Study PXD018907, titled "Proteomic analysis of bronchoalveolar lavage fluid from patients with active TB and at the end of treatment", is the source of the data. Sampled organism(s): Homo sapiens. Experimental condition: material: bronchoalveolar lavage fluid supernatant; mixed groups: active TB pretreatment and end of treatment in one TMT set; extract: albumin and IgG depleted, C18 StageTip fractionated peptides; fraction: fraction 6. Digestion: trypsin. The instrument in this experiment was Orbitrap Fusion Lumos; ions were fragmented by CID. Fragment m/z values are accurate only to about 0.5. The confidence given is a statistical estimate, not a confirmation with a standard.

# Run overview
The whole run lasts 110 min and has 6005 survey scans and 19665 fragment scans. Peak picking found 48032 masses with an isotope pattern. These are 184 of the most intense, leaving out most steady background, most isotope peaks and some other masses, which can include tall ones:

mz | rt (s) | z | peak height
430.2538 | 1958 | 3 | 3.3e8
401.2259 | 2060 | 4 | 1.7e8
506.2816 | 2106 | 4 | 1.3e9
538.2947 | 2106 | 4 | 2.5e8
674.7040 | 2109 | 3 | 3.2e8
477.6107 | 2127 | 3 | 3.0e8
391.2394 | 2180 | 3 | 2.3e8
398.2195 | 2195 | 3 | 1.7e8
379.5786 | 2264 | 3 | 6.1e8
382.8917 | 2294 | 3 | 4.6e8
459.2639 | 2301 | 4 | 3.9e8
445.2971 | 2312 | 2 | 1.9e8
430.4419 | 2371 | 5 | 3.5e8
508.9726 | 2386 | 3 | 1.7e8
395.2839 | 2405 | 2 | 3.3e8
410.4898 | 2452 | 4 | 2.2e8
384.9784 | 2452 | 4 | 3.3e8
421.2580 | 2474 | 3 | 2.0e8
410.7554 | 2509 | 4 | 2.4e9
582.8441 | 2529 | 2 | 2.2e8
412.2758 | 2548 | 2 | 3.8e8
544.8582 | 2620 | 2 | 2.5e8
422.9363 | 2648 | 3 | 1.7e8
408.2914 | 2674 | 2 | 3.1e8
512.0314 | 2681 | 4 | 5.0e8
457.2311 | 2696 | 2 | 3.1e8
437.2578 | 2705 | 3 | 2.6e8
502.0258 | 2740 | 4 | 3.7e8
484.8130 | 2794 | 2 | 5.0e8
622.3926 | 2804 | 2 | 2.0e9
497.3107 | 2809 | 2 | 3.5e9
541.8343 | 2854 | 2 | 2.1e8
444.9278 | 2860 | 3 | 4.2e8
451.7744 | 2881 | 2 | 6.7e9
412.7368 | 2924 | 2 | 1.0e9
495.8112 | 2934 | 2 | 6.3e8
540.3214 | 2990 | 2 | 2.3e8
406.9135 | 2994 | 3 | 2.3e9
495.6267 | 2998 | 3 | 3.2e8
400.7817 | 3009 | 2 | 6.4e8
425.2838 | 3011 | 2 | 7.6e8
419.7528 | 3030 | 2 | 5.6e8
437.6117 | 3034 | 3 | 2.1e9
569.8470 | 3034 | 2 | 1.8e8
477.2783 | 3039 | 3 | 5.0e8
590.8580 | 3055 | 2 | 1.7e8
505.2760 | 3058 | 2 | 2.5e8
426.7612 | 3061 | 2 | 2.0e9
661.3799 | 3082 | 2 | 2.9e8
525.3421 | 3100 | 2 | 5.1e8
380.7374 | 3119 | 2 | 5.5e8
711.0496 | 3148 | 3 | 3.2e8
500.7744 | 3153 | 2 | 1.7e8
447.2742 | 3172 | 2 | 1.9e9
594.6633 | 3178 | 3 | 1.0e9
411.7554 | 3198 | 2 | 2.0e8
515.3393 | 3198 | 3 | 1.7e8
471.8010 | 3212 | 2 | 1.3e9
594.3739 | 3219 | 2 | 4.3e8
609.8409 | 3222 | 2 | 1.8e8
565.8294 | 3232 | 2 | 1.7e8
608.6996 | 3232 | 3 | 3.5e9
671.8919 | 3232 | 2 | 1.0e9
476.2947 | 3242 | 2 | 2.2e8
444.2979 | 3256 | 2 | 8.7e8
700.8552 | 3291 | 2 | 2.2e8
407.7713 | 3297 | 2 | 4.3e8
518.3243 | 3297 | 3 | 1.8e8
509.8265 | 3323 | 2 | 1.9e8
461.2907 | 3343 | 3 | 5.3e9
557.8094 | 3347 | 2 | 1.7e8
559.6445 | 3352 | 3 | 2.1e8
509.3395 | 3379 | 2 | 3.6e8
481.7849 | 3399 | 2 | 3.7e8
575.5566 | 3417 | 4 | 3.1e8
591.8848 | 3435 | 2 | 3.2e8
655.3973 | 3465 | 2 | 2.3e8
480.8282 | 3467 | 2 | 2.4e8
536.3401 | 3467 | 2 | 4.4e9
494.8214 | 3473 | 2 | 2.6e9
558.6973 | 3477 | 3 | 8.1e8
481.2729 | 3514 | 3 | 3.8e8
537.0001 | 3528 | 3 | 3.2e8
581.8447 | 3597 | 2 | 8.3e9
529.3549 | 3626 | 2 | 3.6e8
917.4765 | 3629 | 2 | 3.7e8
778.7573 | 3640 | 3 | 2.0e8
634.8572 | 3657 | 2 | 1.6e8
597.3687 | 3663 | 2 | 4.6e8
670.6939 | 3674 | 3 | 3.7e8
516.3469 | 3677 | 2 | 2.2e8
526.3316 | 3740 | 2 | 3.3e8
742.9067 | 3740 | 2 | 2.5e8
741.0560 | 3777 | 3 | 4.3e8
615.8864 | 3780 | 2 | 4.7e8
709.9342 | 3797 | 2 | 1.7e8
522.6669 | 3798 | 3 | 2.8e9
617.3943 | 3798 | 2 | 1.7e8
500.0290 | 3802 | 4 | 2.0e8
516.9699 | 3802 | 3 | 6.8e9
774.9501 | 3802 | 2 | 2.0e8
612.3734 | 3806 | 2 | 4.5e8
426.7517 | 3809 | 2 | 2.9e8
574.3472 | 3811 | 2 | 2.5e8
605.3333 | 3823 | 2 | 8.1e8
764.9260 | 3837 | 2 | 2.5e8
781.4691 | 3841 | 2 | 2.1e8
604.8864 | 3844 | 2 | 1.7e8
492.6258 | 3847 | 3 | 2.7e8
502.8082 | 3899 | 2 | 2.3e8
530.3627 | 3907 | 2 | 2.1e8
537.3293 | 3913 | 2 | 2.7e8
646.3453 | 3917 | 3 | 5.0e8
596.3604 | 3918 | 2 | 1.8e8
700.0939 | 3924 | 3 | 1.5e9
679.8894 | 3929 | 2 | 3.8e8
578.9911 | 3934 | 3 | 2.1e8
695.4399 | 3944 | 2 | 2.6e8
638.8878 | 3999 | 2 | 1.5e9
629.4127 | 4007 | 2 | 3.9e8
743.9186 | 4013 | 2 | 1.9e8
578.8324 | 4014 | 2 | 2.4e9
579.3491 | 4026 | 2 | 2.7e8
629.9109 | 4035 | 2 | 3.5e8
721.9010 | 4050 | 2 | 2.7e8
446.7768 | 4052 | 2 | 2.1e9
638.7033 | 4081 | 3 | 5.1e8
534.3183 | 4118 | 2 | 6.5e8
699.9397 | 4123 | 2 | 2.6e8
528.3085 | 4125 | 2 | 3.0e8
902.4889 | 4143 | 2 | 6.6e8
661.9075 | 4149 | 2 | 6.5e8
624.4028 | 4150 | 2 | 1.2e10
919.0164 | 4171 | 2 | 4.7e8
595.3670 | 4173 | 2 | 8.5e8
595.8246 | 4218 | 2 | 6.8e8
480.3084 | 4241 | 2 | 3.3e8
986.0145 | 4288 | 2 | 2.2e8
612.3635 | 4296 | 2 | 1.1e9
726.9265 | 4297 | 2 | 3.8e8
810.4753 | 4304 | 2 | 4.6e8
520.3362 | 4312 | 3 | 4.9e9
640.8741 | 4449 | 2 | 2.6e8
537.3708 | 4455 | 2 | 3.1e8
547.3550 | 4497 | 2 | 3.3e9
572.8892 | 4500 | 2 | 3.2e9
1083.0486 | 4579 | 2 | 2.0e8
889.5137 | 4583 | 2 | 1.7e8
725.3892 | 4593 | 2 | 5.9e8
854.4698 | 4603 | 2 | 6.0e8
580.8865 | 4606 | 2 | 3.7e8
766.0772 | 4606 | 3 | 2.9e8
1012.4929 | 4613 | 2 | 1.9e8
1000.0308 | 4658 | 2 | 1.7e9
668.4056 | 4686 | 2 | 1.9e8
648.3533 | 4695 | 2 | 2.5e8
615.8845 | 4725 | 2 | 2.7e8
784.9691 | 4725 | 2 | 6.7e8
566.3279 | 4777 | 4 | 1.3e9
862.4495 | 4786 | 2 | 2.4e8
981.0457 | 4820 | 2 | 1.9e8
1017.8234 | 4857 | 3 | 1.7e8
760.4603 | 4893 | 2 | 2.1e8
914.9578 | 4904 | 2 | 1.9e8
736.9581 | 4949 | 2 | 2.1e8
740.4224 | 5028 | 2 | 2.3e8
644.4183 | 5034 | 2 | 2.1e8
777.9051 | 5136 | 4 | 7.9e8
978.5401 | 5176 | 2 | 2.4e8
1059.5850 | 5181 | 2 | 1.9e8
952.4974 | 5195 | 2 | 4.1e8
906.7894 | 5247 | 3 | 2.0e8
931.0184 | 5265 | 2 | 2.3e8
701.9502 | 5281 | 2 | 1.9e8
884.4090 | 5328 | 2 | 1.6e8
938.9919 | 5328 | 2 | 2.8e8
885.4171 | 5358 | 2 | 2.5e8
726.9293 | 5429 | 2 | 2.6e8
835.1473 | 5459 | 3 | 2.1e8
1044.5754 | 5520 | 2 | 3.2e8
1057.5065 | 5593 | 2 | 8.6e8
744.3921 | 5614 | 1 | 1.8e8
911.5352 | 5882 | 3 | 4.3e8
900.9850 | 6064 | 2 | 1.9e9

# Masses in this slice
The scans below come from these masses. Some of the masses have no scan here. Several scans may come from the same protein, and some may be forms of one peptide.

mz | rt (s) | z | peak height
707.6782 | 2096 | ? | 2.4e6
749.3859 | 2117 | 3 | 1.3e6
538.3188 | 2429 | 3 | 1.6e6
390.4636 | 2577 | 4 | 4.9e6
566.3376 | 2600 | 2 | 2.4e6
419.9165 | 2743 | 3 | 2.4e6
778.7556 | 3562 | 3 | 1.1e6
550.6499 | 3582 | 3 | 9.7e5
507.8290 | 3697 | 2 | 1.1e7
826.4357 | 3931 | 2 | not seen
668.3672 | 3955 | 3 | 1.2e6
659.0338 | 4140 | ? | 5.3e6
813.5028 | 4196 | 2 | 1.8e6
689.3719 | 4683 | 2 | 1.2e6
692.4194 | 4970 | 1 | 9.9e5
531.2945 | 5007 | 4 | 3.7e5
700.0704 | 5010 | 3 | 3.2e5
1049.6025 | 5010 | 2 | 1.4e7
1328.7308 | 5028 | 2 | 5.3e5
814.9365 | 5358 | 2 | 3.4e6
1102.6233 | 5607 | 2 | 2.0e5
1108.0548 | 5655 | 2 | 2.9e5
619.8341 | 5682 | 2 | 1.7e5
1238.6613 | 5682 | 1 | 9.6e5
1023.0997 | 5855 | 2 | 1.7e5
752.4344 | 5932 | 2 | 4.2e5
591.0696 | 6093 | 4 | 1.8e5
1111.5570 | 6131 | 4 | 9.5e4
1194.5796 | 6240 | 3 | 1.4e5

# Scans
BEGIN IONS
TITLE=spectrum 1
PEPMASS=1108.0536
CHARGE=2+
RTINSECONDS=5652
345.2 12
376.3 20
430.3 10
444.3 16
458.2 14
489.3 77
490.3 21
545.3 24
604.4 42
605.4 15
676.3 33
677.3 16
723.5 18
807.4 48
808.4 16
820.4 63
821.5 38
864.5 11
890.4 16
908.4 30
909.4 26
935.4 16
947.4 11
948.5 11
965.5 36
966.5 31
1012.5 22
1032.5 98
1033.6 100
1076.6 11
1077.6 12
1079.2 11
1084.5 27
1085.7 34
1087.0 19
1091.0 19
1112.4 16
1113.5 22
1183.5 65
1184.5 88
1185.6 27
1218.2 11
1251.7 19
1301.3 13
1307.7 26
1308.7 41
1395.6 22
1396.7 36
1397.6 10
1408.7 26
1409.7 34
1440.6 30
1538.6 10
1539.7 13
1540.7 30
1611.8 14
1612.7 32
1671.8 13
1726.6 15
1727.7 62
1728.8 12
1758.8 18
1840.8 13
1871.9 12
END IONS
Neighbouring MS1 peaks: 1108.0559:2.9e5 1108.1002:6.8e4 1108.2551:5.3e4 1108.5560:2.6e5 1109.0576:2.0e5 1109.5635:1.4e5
Candidate sequences: {"(tmt)-DISMMTGFAPDTDDLK(tmt)": "confident"}
Peak assignments:
1032.5 y7
489.3 y2
1183.5 b9
820.4 y5
807.4 b5
604.4 y3
821.5 y5 isotope
965.5 b7
676.3 b4
908.4 b6
1084.5 a8
1408.7 y11
1307.7 y10
545.3 b3
1395.6 b11
490.3 y2 isotope
376.3 y1
935.4 y6
677.3 b4 isotope
808.4 b5 isotope
1112.4 b8
890.4 b6-H2O
1726.6 b14
605.4 y3 isotope
1611.8 b13
458.2 b2
1539.7 y12
345.2 b1
947.4 b7-H2O
430.3 a2

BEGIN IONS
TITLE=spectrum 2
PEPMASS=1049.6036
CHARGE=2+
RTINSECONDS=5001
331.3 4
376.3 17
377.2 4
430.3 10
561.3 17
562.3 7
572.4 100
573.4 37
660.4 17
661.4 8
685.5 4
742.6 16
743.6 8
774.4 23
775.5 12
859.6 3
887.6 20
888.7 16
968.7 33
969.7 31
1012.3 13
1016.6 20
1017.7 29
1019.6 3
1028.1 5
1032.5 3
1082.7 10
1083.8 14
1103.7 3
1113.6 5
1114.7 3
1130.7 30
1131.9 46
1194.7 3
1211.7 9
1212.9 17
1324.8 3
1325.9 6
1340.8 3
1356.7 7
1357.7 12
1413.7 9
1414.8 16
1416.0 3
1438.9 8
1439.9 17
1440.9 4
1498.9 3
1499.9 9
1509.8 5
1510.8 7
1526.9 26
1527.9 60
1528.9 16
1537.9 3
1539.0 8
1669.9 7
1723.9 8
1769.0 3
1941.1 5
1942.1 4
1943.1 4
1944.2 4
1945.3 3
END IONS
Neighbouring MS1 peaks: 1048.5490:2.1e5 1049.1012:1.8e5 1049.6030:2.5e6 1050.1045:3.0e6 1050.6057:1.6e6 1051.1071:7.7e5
Candidate sequences: {"(tmt)-TVMVNIENPEGIPVK(tmt)": "confident"}
Peak assignments:
572.4 y3
573.4 y3 isotope
968.7 y7
1130.7 b8
1526.9 b12
774.4 b5
887.6 b6
1016.6 b7
561.3 b3
660.4 b4
376.3 y1
742.6 y5
775.5 b5 isotope
430.3 b2
1082.7 y8
1211.7 y9
1413.7 b11
743.6 y5 isotope
661.4 b4 isotope
1438.9 y11
1356.7 b10
562.3 b3 isotope
1509.8 b12-NH3
1113.6 b8-NH3
685.5 y4
377.2 y1 isotope
331.3 b1
859.6 a6
1114.7 b8-NH3 isotope
1498.9 a12
1194.7 y9-NH3
1537.9 y12
1324.8 y10

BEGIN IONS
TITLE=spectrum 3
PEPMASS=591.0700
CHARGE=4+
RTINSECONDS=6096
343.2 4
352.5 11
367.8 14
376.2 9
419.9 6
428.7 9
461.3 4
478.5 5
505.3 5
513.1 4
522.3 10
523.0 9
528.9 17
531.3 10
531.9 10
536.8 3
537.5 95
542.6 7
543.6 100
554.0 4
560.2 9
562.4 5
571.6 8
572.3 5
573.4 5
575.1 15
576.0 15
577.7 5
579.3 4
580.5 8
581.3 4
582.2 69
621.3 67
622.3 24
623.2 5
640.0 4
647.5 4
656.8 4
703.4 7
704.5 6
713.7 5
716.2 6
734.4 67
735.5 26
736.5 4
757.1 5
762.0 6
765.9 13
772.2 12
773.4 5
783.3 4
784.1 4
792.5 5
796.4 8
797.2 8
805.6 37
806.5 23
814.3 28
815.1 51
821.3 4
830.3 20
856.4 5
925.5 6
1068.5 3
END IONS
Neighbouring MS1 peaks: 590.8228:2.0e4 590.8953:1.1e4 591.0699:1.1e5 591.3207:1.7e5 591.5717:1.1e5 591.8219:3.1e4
Candidate sequences: {"(tmt)-EYVLPSFEVIVEPTEK(tmt) and an aluminium ion in place of three protons (+23.958 Da), position not fixed by the fragments": "probable"}
Peak assignments:
621.3 b3
734.4 b4
805.6 y12-H2O^2+
814.3 y12^2+
735.5 b4 isotope
622.3 b3 isotope
830.3 b12^2+
367.8 b4^2+
765.9 y11^2+
352.5 y4^2+
522.3 b2
376.2 y1
428.7 y5^2+
703.4 y4
856.4 y5
505.3 y2
647.5 b9^2+
1068.5 y7

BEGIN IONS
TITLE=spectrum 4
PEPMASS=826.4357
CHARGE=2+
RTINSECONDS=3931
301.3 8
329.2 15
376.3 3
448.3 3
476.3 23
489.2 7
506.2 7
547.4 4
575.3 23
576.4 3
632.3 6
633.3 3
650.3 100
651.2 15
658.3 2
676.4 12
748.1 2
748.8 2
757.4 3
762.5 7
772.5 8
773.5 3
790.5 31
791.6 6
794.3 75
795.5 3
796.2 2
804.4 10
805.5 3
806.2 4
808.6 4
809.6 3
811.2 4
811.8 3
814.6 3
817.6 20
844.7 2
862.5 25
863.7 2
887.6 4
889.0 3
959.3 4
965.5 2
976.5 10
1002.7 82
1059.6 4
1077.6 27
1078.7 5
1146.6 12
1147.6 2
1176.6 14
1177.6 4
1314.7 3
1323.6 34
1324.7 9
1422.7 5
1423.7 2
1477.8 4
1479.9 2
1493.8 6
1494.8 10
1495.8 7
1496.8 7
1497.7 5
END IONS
Candidate sequences: {"(tmt)-VFVTNPDGSPAYR": "confident"}
Peak assignments:
650.3 y6
1002.7 b7
1323.6 y12
790.5 b5
1077.6 y10
862.5 y8
575.3 b3
476.3 b2
817.6 parent-H2O^2+
329.2 b1
651.2 y6 isotope
1176.6 y11
1146.6 b9
676.4 b4
976.5 y9
1324.7 y12 isotope
772.5 b5-H2O
301.3 a1
489.2 y4-NH3
506.2 y4
762.5 a5
632.3 y6-H2O
791.6 b5 isotope
1078.7 y10 isotope
1477.8 b12
1177.6 y11 isotope
547.4 a3
887.6 b6
959.3 y9-NH3
448.3 a2
1314.7 b11
1147.6 b9 isotope
658.3 b4-H2O

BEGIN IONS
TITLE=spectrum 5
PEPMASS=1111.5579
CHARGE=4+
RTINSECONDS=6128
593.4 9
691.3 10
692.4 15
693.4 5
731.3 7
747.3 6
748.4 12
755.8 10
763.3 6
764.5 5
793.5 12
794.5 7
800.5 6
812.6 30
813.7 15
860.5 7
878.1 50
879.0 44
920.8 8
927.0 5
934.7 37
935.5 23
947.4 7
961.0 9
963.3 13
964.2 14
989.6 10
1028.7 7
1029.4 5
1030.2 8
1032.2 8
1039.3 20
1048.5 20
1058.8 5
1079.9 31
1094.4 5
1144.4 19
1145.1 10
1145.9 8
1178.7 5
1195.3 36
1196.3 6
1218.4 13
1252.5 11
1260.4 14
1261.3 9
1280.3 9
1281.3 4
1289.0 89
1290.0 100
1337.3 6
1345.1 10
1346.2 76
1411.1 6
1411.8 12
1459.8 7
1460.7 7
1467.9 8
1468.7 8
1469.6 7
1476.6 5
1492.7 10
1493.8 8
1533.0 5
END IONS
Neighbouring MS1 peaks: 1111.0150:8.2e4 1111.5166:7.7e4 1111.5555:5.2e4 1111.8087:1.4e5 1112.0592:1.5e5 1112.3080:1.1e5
Candidate sequences: {"(tmt)-HLIVTPSGC(cam)GEQN(deam)MIGMTPTVIAVHYLDETEQWEK(tmt)": "possible", "(tmt)-HLIVTPSGC(cam)GEQ(deam)NMIGMTPTVIAVHYLDETEQWEK(tmt)": "unlikely"}
Peak assignments for the first candidate:
1289.0 y20^2+
878.1 b14^2+
934.7 b15^2+
812.6 b13^2+
1144.4 y17^2+
692.4 b4
1260.4 y19^2+
963.3 b16^2+
793.5 b5
1345.1 y21^2+
691.3 y3
593.4 b3
1468.7 y23^2+
1028.7 b17^2+
794.5 b5 isotope
1411.1 y22^2+
693.4 b4 isotope

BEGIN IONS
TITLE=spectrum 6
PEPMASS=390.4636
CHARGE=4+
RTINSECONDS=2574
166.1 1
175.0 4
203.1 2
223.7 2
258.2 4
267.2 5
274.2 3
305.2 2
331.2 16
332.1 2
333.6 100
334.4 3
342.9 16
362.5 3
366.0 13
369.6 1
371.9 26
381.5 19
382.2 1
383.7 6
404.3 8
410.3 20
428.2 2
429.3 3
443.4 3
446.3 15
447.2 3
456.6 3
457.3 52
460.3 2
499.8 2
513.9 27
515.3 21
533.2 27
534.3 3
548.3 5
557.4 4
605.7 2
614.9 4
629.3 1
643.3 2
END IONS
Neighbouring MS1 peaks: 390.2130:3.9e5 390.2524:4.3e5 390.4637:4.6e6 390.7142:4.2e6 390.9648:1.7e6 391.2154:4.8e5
Candidate sequences: {"(tmt)-VYHHFISDGVR": "confident"}
Peak assignments:
457.3 b5^2+
513.9 b6^2+
533.2 y5
371.9 b7^3+
515.3 y5-H2O
410.3 b8^3+
331.2 y3
342.9 b6^3+
446.3 y4
383.7 b4^2+
267.2 y5^2+
557.4 b7^2+
614.9 b8^2+
175.0 y1
447.2 y4 isotope
274.2 y2

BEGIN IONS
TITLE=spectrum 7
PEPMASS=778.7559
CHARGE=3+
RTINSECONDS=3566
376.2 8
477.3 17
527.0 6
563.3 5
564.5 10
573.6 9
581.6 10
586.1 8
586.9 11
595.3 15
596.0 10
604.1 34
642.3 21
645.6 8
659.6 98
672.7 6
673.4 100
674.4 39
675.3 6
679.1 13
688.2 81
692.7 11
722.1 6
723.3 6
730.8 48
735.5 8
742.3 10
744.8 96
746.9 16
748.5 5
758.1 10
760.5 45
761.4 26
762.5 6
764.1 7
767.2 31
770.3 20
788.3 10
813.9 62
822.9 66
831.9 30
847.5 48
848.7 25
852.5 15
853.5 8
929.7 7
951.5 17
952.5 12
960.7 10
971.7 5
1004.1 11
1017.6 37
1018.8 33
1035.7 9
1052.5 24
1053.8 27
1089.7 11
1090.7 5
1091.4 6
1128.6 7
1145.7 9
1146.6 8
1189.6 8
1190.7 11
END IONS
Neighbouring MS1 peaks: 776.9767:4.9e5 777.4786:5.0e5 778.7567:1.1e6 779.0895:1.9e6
Candidate sequences: {"(tmt)-VYAC(cam)EVTHQGLSSPVTK(tmt)": "confident"}
Peak assignments:
673.4 y4
659.6 b9^2+
744.8 b11^2+
688.2 b10^2+
847.5 y6
760.5 y5
674.4 y4 isotope
1017.6 y8
831.9 b13^2+
761.4 y5 isotope
1052.5 b7
642.3 y10^2+
477.3 y2
951.5 b6
595.3 b8^2+
852.5 b5
952.5 b6 isotope
692.7 y11^2+
788.3 b12^2+
960.7 y7
564.5 y9-H2O^2+
1145.7 y9
573.6 y9^2+
1189.6 b8
1146.6 y9 isotope
853.5 b5 isotope
376.2 y1
735.5 b11-H2O^2+
929.7 b15^2+
1128.6 y9-NH3
563.3 b3

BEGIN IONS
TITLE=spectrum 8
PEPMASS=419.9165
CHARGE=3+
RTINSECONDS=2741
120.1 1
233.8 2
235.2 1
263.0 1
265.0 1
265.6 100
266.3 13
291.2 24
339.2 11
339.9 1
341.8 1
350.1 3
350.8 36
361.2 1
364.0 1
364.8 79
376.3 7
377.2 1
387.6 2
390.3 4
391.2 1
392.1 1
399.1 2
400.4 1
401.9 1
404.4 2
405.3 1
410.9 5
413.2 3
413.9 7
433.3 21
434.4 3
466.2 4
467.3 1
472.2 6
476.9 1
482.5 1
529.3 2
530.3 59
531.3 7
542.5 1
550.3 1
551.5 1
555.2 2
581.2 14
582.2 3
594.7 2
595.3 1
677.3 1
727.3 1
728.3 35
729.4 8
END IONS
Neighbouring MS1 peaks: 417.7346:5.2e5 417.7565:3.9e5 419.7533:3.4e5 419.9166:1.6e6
Candidate sequences: {"(tmt)-VHDFPGK(tmt)": "confident"}
Peak assignments:
265.6 y3^2+
364.8 b4^2+
530.3 y3
728.3 b4
291.2 b3^2+
433.3 y2
581.2 b3
339.2 y4^2+
729.4 b4 isotope
531.3 y3 isotope
376.3 y1
466.2 b2
413.2 b5^2+
582.2 b3 isotope
434.4 y2 isotope
377.2 y1 isotope
467.3 b2 isotope

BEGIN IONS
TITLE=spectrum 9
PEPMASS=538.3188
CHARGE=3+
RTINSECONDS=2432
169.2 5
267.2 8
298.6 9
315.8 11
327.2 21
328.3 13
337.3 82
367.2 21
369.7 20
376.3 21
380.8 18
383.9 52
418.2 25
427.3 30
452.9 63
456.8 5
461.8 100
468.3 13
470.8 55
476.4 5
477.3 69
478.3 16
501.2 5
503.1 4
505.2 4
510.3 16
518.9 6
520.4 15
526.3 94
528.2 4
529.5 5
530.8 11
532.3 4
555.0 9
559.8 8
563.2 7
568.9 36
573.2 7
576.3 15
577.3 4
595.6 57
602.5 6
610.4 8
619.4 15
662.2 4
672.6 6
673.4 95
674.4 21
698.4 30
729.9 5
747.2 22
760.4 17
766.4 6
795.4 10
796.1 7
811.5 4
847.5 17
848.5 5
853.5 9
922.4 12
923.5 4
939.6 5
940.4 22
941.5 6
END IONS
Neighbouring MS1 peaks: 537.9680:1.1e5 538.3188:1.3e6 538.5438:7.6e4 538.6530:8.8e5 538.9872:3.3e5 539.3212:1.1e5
Compared with scan 7, the neutral mass is about 721.31 Da lighter. Shared peaks include that scan's y1, y2, y4, y5 and y6. Moved by the same mass, divided by the ion's charge: scan 7's b8 to 468.3 (b2 here), b9^2+ to 298.6 (b3^2+ here), b10^2+ to 327.2 (b4^2+ here), b11^2+ to 383.9 (b5^2+ here), b12^2+ to 427.3 (b6^2+ here).
Candidate sequences: {"(tmt)-THQGLSSPVTK(tmt)": "confident"}
Peak assignments:
461.8 b7-H2O^2+
673.4 y4
337.3 y4^2+
477.3 y2
470.8 b7^2+
383.9 b5^2+
568.9 b9^2+
427.3 b6^2+
418.2 b6-H2O^2+
940.4 b7
327.2 b4^2+
674.4 y4 isotope
376.3 y1
380.8 y5^2+
760.4 y5
847.5 y6
510.3 b8-H2O^2+
478.3 y2 isotope
576.3 y3
619.4 b10^2+
468.3 b2
853.5 b6
298.6 b3^2+
610.4 b10-H2O^2+
559.8 b9-H2O^2+
766.4 b5
941.5 b7 isotope
848.5 y6 isotope
577.3 y3 isotope

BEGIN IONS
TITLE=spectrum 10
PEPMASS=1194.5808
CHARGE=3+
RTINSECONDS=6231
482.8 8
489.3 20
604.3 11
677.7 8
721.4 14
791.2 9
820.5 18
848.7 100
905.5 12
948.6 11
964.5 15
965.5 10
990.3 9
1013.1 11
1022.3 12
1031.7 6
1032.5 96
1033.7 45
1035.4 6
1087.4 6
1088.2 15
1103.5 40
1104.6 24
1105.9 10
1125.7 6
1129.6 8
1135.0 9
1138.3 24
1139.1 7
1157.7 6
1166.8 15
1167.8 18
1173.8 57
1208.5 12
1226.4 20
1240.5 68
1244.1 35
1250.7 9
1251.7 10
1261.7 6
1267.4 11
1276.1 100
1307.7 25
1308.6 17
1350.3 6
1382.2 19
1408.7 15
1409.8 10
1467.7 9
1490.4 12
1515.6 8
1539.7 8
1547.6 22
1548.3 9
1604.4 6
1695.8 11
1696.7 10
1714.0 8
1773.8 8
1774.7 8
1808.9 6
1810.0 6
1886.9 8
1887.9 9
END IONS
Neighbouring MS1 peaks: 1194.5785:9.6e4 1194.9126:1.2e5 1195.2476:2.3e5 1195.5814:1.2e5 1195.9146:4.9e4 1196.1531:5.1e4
Relative to scan 1, this peptide measures about 1366.63 Da heavier. The peaks in common include scan 1's y2, y3, y5, y7, y10, y11 and y12.
Candidate sequences: {"(tmt)-YRGDQDATMSILDISM(ox)MTGFAPDTDDLK(tmt)": "probable", "(tmt)-YRGDQDATMSILDISMM(ox)TGFAPDTDDLK(tmt)": "unlikely"}
Peak assignments for the first candidate:
1276.1 b21^2+
848.7 b13^2+
1032.5 y7
1240.5 b20^2+
1033.7 y7 isotope
1103.5 y8
1307.7 y10
1138.3 b18^2+
1104.6 y8 isotope
1547.6 b26^2+
489.3 y2
820.5 y5
1308.6 y10 isotope
964.5 b6
1408.7 y11
1166.8 b19^2+
721.4 b4
1022.3 b16^2+
1695.8 b13
604.3 y3
1013.1 b16-H2O^2+
948.6 b15^2+
1409.8 y11 isotope
1696.7 b13 isotope
965.5 b6 isotope
1250.7 y9
1467.7 b11
1887.9 y15 isotope
791.2 b12^2+
1539.7 y12
1774.7 y14 isotope
482.8 b6^2+
677.7 b10^2+
1886.9 y15
1773.8 y14
1087.4 b17^2+
1157.7 b19-H2O^2+
1810.0 b14 isotope
1808.9 b14

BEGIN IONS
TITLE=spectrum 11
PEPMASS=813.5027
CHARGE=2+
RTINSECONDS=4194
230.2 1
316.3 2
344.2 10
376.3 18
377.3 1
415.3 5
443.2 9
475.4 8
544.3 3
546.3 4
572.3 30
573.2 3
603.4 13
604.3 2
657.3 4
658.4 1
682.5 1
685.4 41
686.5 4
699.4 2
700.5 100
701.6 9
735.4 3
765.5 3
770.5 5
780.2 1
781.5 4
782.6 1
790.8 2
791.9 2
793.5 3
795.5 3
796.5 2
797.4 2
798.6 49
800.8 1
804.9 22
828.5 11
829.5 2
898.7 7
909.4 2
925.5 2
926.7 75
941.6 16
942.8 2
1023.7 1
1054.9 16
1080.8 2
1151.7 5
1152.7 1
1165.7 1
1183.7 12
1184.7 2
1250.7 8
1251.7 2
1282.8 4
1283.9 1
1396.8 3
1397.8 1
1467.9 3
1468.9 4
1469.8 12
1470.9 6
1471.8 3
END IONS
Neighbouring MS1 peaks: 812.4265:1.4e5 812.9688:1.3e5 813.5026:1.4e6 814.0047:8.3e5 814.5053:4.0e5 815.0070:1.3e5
Candidate sequences: {"(tmt)-NVELIQPGAVK(tmt)": "confident"}
Peak assignments:
700.5 y5
926.7 b6
798.6 b5
685.4 b4
572.3 b3
376.3 y1
941.6 y7
1054.9 y8
603.4 y4
1183.7 y9
828.5 y6
344.2 b1
443.2 b2
701.6 y5 isotope
475.4 y2
1250.7 b10
1151.7 b9
415.3 a2
770.5 a5
781.5 b5-NH3
546.3 y3
1282.8 y10
657.3 a4
686.5 b4 isotope
544.3 a3
573.2 b3 isotope
1184.7 y9 isotope
1251.7 b10 isotope
829.5 y6 isotope
604.3 y4 isotope
1283.9 y10 isotope
1152.7 b9 isotope
782.6 b5-NH3 isotope
1165.7 y9-H2O
1023.7 b7
377.3 y1 isotope

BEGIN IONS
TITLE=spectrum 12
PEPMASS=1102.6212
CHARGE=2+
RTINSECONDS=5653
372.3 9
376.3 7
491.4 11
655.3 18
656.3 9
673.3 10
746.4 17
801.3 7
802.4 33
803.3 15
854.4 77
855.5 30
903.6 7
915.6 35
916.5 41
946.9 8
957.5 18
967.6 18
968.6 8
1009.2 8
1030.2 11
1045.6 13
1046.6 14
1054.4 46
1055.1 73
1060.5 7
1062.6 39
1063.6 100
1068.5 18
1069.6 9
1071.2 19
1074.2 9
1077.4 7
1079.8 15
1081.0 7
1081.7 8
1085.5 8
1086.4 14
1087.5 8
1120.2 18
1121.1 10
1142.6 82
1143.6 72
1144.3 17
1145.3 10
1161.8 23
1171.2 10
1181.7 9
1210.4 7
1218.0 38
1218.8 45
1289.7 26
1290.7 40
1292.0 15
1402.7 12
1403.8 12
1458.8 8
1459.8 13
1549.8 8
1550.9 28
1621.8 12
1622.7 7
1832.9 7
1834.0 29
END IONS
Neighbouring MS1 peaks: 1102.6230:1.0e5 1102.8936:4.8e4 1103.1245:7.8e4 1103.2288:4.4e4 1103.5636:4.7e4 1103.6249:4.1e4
Candidate sequences: {"(tmt)-AAPSVFIFPPSDEQLK(tmt)": "confident"}
Peak assignments:
1142.6 y8
1143.6 y8 isotope
1062.6 b8
915.6 b7
802.4 b6
1289.7 y9
655.3 b5
746.4 y4
803.3 b6 isotope
1045.6 y7
1403.8 y10 isotope
1402.7 y10
372.3 b2
656.3 b5 isotope
1458.8 b12
1549.8 y11
376.3 y1
1832.9 y14

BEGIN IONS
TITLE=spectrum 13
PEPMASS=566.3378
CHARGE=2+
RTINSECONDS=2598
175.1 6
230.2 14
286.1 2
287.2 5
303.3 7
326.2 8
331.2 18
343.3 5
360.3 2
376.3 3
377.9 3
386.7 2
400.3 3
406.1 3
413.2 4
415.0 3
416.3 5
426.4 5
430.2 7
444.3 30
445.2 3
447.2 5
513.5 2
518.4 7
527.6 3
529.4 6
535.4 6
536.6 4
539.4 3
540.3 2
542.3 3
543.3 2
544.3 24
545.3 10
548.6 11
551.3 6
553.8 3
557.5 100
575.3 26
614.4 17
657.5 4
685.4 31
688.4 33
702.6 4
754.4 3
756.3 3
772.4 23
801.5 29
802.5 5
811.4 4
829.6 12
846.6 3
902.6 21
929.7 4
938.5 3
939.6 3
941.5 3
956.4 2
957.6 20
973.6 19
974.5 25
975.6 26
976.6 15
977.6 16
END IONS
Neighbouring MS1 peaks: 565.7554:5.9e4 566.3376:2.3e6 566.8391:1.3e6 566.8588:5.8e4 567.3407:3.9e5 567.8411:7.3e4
Candidate sequences: {"(tmt)-TLIGASGQR": "confident"}
Peak assignments:
688.4 y7
685.4 b5
444.3 b2
801.5 y8
575.3 y6
772.4 b6
957.6 b8
331.2 b1
614.4 b4
829.6 b7
518.4 y5
430.2 y4-NH3
175.1 y1
529.4 a3
447.2 y4
426.4 b2-H2O
416.3 a2
802.5 y8 isotope
811.4 b7-H2O
539.4 b3-H2O
754.4 b6-H2O
445.2 b2 isotope
360.3 y3

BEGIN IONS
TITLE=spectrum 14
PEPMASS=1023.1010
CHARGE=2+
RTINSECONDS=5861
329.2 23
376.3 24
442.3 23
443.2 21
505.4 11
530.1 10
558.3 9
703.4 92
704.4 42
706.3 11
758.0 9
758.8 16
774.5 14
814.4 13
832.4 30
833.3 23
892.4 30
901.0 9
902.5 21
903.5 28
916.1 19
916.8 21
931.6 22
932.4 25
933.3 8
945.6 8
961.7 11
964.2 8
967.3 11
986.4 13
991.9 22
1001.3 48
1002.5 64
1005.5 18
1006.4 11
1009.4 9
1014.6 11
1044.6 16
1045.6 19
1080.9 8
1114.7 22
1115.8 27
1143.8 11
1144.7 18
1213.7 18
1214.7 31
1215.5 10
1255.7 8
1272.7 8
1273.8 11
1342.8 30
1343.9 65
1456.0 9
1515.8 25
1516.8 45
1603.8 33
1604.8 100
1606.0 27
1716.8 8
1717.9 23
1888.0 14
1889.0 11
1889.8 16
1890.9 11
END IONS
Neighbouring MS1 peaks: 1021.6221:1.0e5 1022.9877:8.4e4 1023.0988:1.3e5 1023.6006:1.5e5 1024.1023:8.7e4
Compared with scan 3, the neutral mass is about 316.06 Da lighter. The peaks in common include that scan's y1, y2 and y4.
Candidate sequences: {"(tmt)-VLPSFEVIVEPTEK(tmt)": "confident"}
Peak assignments:
703.4 y4
1001.3 b7
704.4 y4 isotope
1603.8 y12
1342.8 b10
832.4 y5
376.3 y1
442.3 b2
329.2 b1
1114.7 b8
931.6 y6
902.5 b6
1213.7 b9
1044.6 y7
814.4 y5-H2O
1143.8 y8
505.4 y2
1272.7 y9
1716.8 y13
1255.7 y9-NH3

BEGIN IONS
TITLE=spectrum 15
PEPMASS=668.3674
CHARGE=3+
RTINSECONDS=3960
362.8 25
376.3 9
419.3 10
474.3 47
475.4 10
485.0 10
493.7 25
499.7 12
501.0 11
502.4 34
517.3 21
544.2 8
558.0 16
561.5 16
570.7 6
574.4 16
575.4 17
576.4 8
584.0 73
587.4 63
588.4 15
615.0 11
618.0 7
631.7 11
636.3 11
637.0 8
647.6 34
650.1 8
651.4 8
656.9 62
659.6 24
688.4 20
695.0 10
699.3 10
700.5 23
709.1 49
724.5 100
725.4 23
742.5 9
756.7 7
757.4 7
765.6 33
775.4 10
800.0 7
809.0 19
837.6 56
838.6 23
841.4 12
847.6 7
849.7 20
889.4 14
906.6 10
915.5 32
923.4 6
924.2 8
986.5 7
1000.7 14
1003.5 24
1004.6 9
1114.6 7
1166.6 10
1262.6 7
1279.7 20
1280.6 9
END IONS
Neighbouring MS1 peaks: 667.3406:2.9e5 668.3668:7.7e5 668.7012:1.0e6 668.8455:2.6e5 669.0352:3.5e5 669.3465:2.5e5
Candidate sequences: {"(tmt)-STVGNSNNYLHLSVLR": "confident"}
Peak assignments:
724.5 y6
584.0 b9^2+
587.4 y5
837.6 y7
709.1 b11^2+
474.3 y4
502.4 b8^2+
765.6 b12^2+
915.5 b15^2+
362.8 y6^2+
1003.5 b8
725.4 y6 isotope
838.6 y7 isotope
517.3 b3
1279.7 b10
688.4 b5
849.7 b14-H2O^2+
809.0 b13^2+
558.0 y9^2+
574.4 b4
588.4 y5 isotope
1000.7 y8
889.4 b7
501.0 y8^2+
615.0 y10^2+
775.4 b6
475.4 y4 isotope
419.3 y7^2+
1166.6 b9
1004.6 b8 isotope
1280.6 b10 isotope
1114.6 y9
986.5 b8-NH3
757.4 b6-H2O
800.0 b13-H2O^2+
1262.6 b10-NH3

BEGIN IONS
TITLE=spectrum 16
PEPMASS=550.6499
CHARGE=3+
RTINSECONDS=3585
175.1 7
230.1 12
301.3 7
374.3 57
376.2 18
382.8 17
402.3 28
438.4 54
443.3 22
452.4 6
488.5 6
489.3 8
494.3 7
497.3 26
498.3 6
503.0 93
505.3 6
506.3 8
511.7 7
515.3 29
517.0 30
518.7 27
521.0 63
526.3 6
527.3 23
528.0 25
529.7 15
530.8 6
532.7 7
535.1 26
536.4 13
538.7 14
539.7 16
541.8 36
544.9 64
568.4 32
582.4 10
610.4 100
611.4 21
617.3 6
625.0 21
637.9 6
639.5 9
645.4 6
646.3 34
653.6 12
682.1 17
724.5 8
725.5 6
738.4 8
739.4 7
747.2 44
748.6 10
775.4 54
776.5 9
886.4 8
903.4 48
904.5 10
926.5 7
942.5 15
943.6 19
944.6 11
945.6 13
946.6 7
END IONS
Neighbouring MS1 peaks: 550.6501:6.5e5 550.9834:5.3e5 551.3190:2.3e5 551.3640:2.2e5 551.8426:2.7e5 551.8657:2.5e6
Candidate sequences: {"(tmt)-APVIHQEMIGGLR": "confident"}
Peak assignments:
610.4 b4
503.0 b7^2+
544.9 parent-H2O^3+
521.0 y9^2+
374.3 b5^2+
775.4 y7
438.4 b6^2+
903.4 y8
646.3 y6
568.4 b8^2+
515.3 y5
402.3 y4
497.3 b3
443.3 y8-H2O^2+
625.0 b9^2+
611.4 b4 isotope
682.1 b11^2+
653.6 b10^2+
582.4 a4
904.5 y8 isotope
776.5 y7 isotope
738.4 b12^2+
886.4 y8-NH3
301.3 b1
175.1 y1
511.7 y9-H2O^2+
452.4 y8^2+

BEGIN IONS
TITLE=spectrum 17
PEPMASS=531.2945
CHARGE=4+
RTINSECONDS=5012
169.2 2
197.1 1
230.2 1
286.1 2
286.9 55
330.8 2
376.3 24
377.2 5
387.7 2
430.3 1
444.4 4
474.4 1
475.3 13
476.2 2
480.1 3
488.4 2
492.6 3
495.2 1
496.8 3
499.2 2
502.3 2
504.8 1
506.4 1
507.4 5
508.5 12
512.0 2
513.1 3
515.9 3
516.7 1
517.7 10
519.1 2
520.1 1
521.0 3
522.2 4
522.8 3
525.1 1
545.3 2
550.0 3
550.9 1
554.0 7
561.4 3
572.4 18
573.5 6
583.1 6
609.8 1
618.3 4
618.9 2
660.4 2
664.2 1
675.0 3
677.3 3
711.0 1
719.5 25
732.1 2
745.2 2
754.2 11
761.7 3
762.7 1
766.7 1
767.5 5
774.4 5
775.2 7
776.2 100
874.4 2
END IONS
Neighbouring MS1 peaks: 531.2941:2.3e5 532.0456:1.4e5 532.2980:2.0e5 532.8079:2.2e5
Compared with scan 2, the neutral mass is about 23.96 Da heavier. Recurring here: that scan's b3, b5, y1 and y3.
Candidate sequences: {"(tmt)-TVMVNIENPEGIPVK(tmt) with an aluminium ion in place of three protons (+23.958 Da); the site is not settled": "probable"}
Peak assignments:
776.2 b12^2+
286.9 y3^2+
719.5 b11^2+
376.3 y1
572.4 y3
475.3 y2
554.0 y8^2+
573.5 y3 isotope
774.4 b5
377.2 y1 isotope
618.3 y9^2+
496.8 y7^2+
561.4 b3
675.0 y10^2+
476.2 y2 isotope
732.1 y11^2+

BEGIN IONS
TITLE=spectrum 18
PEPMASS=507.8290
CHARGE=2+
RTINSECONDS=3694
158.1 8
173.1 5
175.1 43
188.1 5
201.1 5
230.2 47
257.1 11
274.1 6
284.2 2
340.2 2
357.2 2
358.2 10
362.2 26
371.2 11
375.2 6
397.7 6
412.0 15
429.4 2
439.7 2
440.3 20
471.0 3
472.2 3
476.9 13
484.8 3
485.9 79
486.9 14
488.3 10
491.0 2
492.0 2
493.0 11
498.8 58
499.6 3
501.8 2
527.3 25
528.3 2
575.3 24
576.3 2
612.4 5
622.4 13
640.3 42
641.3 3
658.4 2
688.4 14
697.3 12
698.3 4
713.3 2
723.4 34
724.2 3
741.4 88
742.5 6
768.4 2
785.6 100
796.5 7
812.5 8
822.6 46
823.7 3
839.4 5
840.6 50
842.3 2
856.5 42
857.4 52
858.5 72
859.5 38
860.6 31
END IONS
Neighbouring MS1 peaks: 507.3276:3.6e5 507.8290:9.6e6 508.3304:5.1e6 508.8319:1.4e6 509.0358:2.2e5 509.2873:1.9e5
Candidate sequences: {"(tmt)-PLSITVR": "confident"}
Peak assignments:
741.4 b5
498.8 parent-H2O^2+
840.6 b6
175.1 y1
640.3 b4
723.4 b5-H2O
527.3 b3
575.3 y5
440.3 b2
688.4 y6
622.4 b4-H2O
257.1 y2-NH3
488.3 y4
358.2 y3-NH3
158.1 y1-NH3
812.5 a6
742.5 b5 isotope
274.1 y2
375.2 y3
612.4 a4
641.3 b4 isotope
724.2 b5-H2O isotope
528.3 b3 isotope
357.2 y3-H2O
576.3 y5 isotope

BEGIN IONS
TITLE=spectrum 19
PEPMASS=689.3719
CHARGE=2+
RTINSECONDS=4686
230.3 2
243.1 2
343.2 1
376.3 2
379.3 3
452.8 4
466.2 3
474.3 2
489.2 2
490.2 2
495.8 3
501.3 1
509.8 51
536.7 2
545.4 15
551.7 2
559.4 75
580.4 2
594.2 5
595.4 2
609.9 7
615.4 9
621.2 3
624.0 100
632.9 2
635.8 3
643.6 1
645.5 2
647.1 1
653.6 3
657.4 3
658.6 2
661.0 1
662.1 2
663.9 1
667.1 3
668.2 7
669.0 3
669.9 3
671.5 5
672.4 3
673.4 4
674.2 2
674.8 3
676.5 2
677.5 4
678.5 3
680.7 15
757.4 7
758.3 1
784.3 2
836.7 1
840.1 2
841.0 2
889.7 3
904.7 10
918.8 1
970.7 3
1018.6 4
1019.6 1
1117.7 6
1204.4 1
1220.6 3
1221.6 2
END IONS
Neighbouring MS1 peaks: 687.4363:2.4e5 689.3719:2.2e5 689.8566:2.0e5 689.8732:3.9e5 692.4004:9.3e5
Candidate sequences: {"(tmt)-VHQYFNVEL": "confident"}
Peak assignments:
624.0 b8^2+
559.4 b7^2+
509.8 b6^2+
680.7 parent-H2O^2+
904.7 b5
757.4 b4
1117.7 b7
594.2 b3
1018.6 b6
466.2 b2
621.2 y5
243.1 y2-H2O
595.4 b3 isotope
758.3 b4 isotope
1019.6 b6 isotope

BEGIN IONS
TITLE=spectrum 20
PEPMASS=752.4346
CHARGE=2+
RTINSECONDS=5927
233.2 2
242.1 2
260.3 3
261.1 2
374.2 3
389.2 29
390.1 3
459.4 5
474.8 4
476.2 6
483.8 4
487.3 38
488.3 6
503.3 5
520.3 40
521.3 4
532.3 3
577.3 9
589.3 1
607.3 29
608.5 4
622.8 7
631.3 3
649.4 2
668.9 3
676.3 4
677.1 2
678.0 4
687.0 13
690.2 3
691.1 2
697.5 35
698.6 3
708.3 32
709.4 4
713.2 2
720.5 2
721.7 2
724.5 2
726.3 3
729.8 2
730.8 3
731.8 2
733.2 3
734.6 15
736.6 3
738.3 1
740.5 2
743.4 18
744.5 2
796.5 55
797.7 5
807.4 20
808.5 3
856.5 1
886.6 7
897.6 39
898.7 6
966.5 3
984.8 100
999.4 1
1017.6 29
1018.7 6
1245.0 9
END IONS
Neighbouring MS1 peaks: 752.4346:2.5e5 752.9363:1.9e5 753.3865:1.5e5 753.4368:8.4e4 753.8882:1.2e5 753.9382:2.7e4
Candidate sequences: {"(tmt)-SGIPIVTSPYQI": "confident"}
Peak assignments:
984.8 b8
796.5 b6
520.3 y4
897.6 b7
487.3 b3
697.5 b5
708.3 y6
607.3 y5
1017.6 y9
807.4 y7
743.4 parent-H2O^2+
1018.7 y9 isotope
898.7 b7 isotope
488.3 b3 isotope
459.4 a3
797.7 b6 isotope
503.3 y4-NH3
521.3 y4 isotope
709.4 y6 isotope
698.6 b5 isotope
808.5 y7 isotope
260.3 y2
374.2 b2
966.5 b8-H2O
242.1 y2-H2O
589.3 y5-H2O

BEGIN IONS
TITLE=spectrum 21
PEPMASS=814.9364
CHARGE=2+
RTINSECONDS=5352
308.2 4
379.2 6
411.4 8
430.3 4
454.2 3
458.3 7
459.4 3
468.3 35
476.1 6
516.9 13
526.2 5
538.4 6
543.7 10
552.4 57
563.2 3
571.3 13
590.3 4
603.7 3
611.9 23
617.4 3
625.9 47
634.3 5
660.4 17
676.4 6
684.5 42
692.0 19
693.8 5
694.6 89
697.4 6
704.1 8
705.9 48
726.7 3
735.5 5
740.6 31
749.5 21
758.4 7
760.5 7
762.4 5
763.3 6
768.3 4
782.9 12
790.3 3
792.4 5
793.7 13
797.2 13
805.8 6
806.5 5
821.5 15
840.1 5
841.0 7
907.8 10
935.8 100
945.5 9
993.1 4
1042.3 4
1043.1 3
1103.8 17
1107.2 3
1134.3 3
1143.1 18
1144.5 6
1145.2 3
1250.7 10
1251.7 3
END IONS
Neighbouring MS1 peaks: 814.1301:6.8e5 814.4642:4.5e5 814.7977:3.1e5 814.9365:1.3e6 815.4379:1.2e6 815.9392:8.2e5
Candidate sequences: {"(tmt)-VELLHNPAFC(cam)SL": "confident"}
Peak assignments:
935.8 b6
694.6 y6
552.4 b8^2+
705.9 b10^2+
625.9 b9^2+
684.5 b4
468.3 b6^2+
749.5 b11^2+
1103.8 b8
821.5 b5
516.9 b7^2+
571.3 b3
793.7 a5
1250.7 b9
945.5 y8
458.3 b2
379.2 y3
676.4 y6-H2O
526.2 y4
430.3 a2
1251.7 b9 isotope
790.3 y7-H2O
459.4 b2 isotope

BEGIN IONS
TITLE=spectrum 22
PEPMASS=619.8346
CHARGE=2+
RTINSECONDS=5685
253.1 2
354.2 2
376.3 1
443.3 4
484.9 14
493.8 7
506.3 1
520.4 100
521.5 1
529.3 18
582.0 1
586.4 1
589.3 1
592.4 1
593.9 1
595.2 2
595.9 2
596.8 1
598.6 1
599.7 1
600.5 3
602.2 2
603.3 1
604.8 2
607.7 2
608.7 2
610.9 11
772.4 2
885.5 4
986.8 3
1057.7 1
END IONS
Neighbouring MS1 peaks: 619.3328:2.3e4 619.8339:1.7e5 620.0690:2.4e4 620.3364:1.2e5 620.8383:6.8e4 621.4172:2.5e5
Candidate sequences: {"(tmt)-APSTWLTAY": "confident"}
Peak assignments:
610.9 parent-H2O^2+
885.5 b6
253.1 y2
354.2 y3

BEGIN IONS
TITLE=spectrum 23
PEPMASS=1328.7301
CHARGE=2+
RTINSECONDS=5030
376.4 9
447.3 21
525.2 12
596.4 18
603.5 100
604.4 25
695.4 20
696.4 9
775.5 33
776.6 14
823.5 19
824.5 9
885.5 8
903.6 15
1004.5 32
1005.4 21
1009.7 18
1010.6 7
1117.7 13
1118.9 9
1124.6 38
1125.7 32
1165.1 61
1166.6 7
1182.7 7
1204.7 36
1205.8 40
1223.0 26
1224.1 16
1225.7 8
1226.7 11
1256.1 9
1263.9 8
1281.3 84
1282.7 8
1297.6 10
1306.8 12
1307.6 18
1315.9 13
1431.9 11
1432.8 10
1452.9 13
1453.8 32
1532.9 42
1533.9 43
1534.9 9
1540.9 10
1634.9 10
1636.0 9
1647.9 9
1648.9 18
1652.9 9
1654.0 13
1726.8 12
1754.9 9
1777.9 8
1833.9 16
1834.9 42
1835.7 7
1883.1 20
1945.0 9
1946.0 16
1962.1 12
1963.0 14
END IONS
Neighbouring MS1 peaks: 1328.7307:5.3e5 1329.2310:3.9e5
Candidate sequences: {"(tmt)-VPVAVQGEDTVQSLTQGDGVAK(tmt)": "confident"}
Peak assignments:
603.5 y4
1533.9 y13 isotope
1532.9 y13
1124.6 b9
1204.7 y10
775.5 y6
1004.5 y8
1125.7 b9 isotope
604.4 y4 isotope
1005.4 y8 isotope
447.3 y2
695.4 b5
823.5 b6
596.4 b4
1009.7 b8
1307.6 b11-NH3
1833.9 y16
903.6 y7
776.6 y6 isotope
1963.0 y17 isotope
1117.7 y9
1452.9 b12
525.2 b3
1962.1 y17
1431.9 y12
1432.8 y12 isotope
1634.9 b14-H2O
1652.9 b14
1636.0 b14-H2O isotope
696.4 b5 isotope
1945.0 y17-NH3
1647.9 y14
824.5 b6 isotope
376.4 y1
1225.7 b10
885.5 y7-H2O
1010.6 b8 isotope

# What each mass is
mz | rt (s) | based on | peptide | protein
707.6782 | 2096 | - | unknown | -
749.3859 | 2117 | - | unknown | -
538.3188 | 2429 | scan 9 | (tmt)-THQGLSSPVTK(tmt) | IGKC (or a close relative)
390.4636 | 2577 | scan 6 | (tmt)-VYHHFISDGVR | C3
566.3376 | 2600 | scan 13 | (tmt)-TLIGASGQR | C3
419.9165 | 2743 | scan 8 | (tmt)-VHDFPGK(tmt) | C3
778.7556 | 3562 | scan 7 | (tmt)-VYAC(cam)EVTHQGLSSPVTK(tmt) | IGKC (or a close relative)
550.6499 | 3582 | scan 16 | (tmt)-APVIHQEMIGGLR | C3
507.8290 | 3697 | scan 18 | (tmt)-PLSITVR | C3
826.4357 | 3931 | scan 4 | (tmt)-VFVTNPDGSPAYR | C3
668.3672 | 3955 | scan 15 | (tmt)-STVGNSNNYLHLSVLR | C3
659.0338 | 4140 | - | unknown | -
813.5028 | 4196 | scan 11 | (tmt)-NVELIQPGAVK(tmt) | C3
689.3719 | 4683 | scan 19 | (tmt)-VHQYFNVEL | C3
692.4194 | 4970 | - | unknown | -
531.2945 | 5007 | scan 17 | (tmt)-TVMVNIENPEGIPVK(tmt), carrying an aluminium ion in place of three protons (+23.958 Da) at an undetermined site | C3
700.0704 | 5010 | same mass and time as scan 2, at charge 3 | (tmt)-TVMVNIENPEGIPVK(tmt) | C3
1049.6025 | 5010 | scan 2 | (tmt)-TVMVNIENPEGIPVK(tmt) | C3
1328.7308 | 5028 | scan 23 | (tmt)-VPVAVQGEDTVQSLTQGDGVAK(tmt) | C3
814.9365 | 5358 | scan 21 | (tmt)-VELLHNPAFC(cam)SL | C3
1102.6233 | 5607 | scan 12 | (tmt)-AAPSVFIFPPSDEQLK(tmt) | IGKC (or a close relative)
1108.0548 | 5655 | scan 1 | (tmt)-DISMMTGFAPDTDDLK(tmt) | C3
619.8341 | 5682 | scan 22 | (tmt)-APSTWLTAY | C3
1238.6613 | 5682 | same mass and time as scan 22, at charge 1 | (tmt)-APSTWLTAY | C3
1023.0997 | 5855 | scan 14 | (tmt)-VLPSFEVIVEPTEK(tmt) | C3
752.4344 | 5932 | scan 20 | (tmt)-SGIPIVTSPYQI | C3
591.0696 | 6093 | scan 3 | (tmt)-EYVLPSFEVIVEPTEK(tmt), carrying an aluminium ion in place of three protons (+23.958 Da) at an undetermined site | C3
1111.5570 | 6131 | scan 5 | (tmt)-HLIVTPSGC(cam)GEQN(deam)MIGMTPTVIAVHYLDETEQWEK(tmt) (only a guess) | C3, if the peptide is right
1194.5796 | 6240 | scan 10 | (tmt)-YRGDQDATMSILDISM(ox)MTGFAPDTDDLK(tmt) (site uncertain) | C3

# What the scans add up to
- Scans 1, 2, 3, 4, 6, 8, 10, 11, 13, 14, 15, 16, 17, 18, 19, 20, 21, 22 and 23: 18 peptides of Complement C3 (C3, P01024). These scans cover residues 59-65, 162-176, 226-241, 344-355, 374-408, 419-425, 447-462, 536-544, 864-875, 916-926, 1073-1081, 1122-1134, 1392-1419 and 1463-1478 of its 1663 residues. Scan 5 may belong here too.
- Scans 7, 9 and 12: 3 peptides of Immunoglobulin kappa constant (IGKC, P01834). These scans cover residues 4-19 and 84-100 of its 107 residues. Each could also come from a close relative.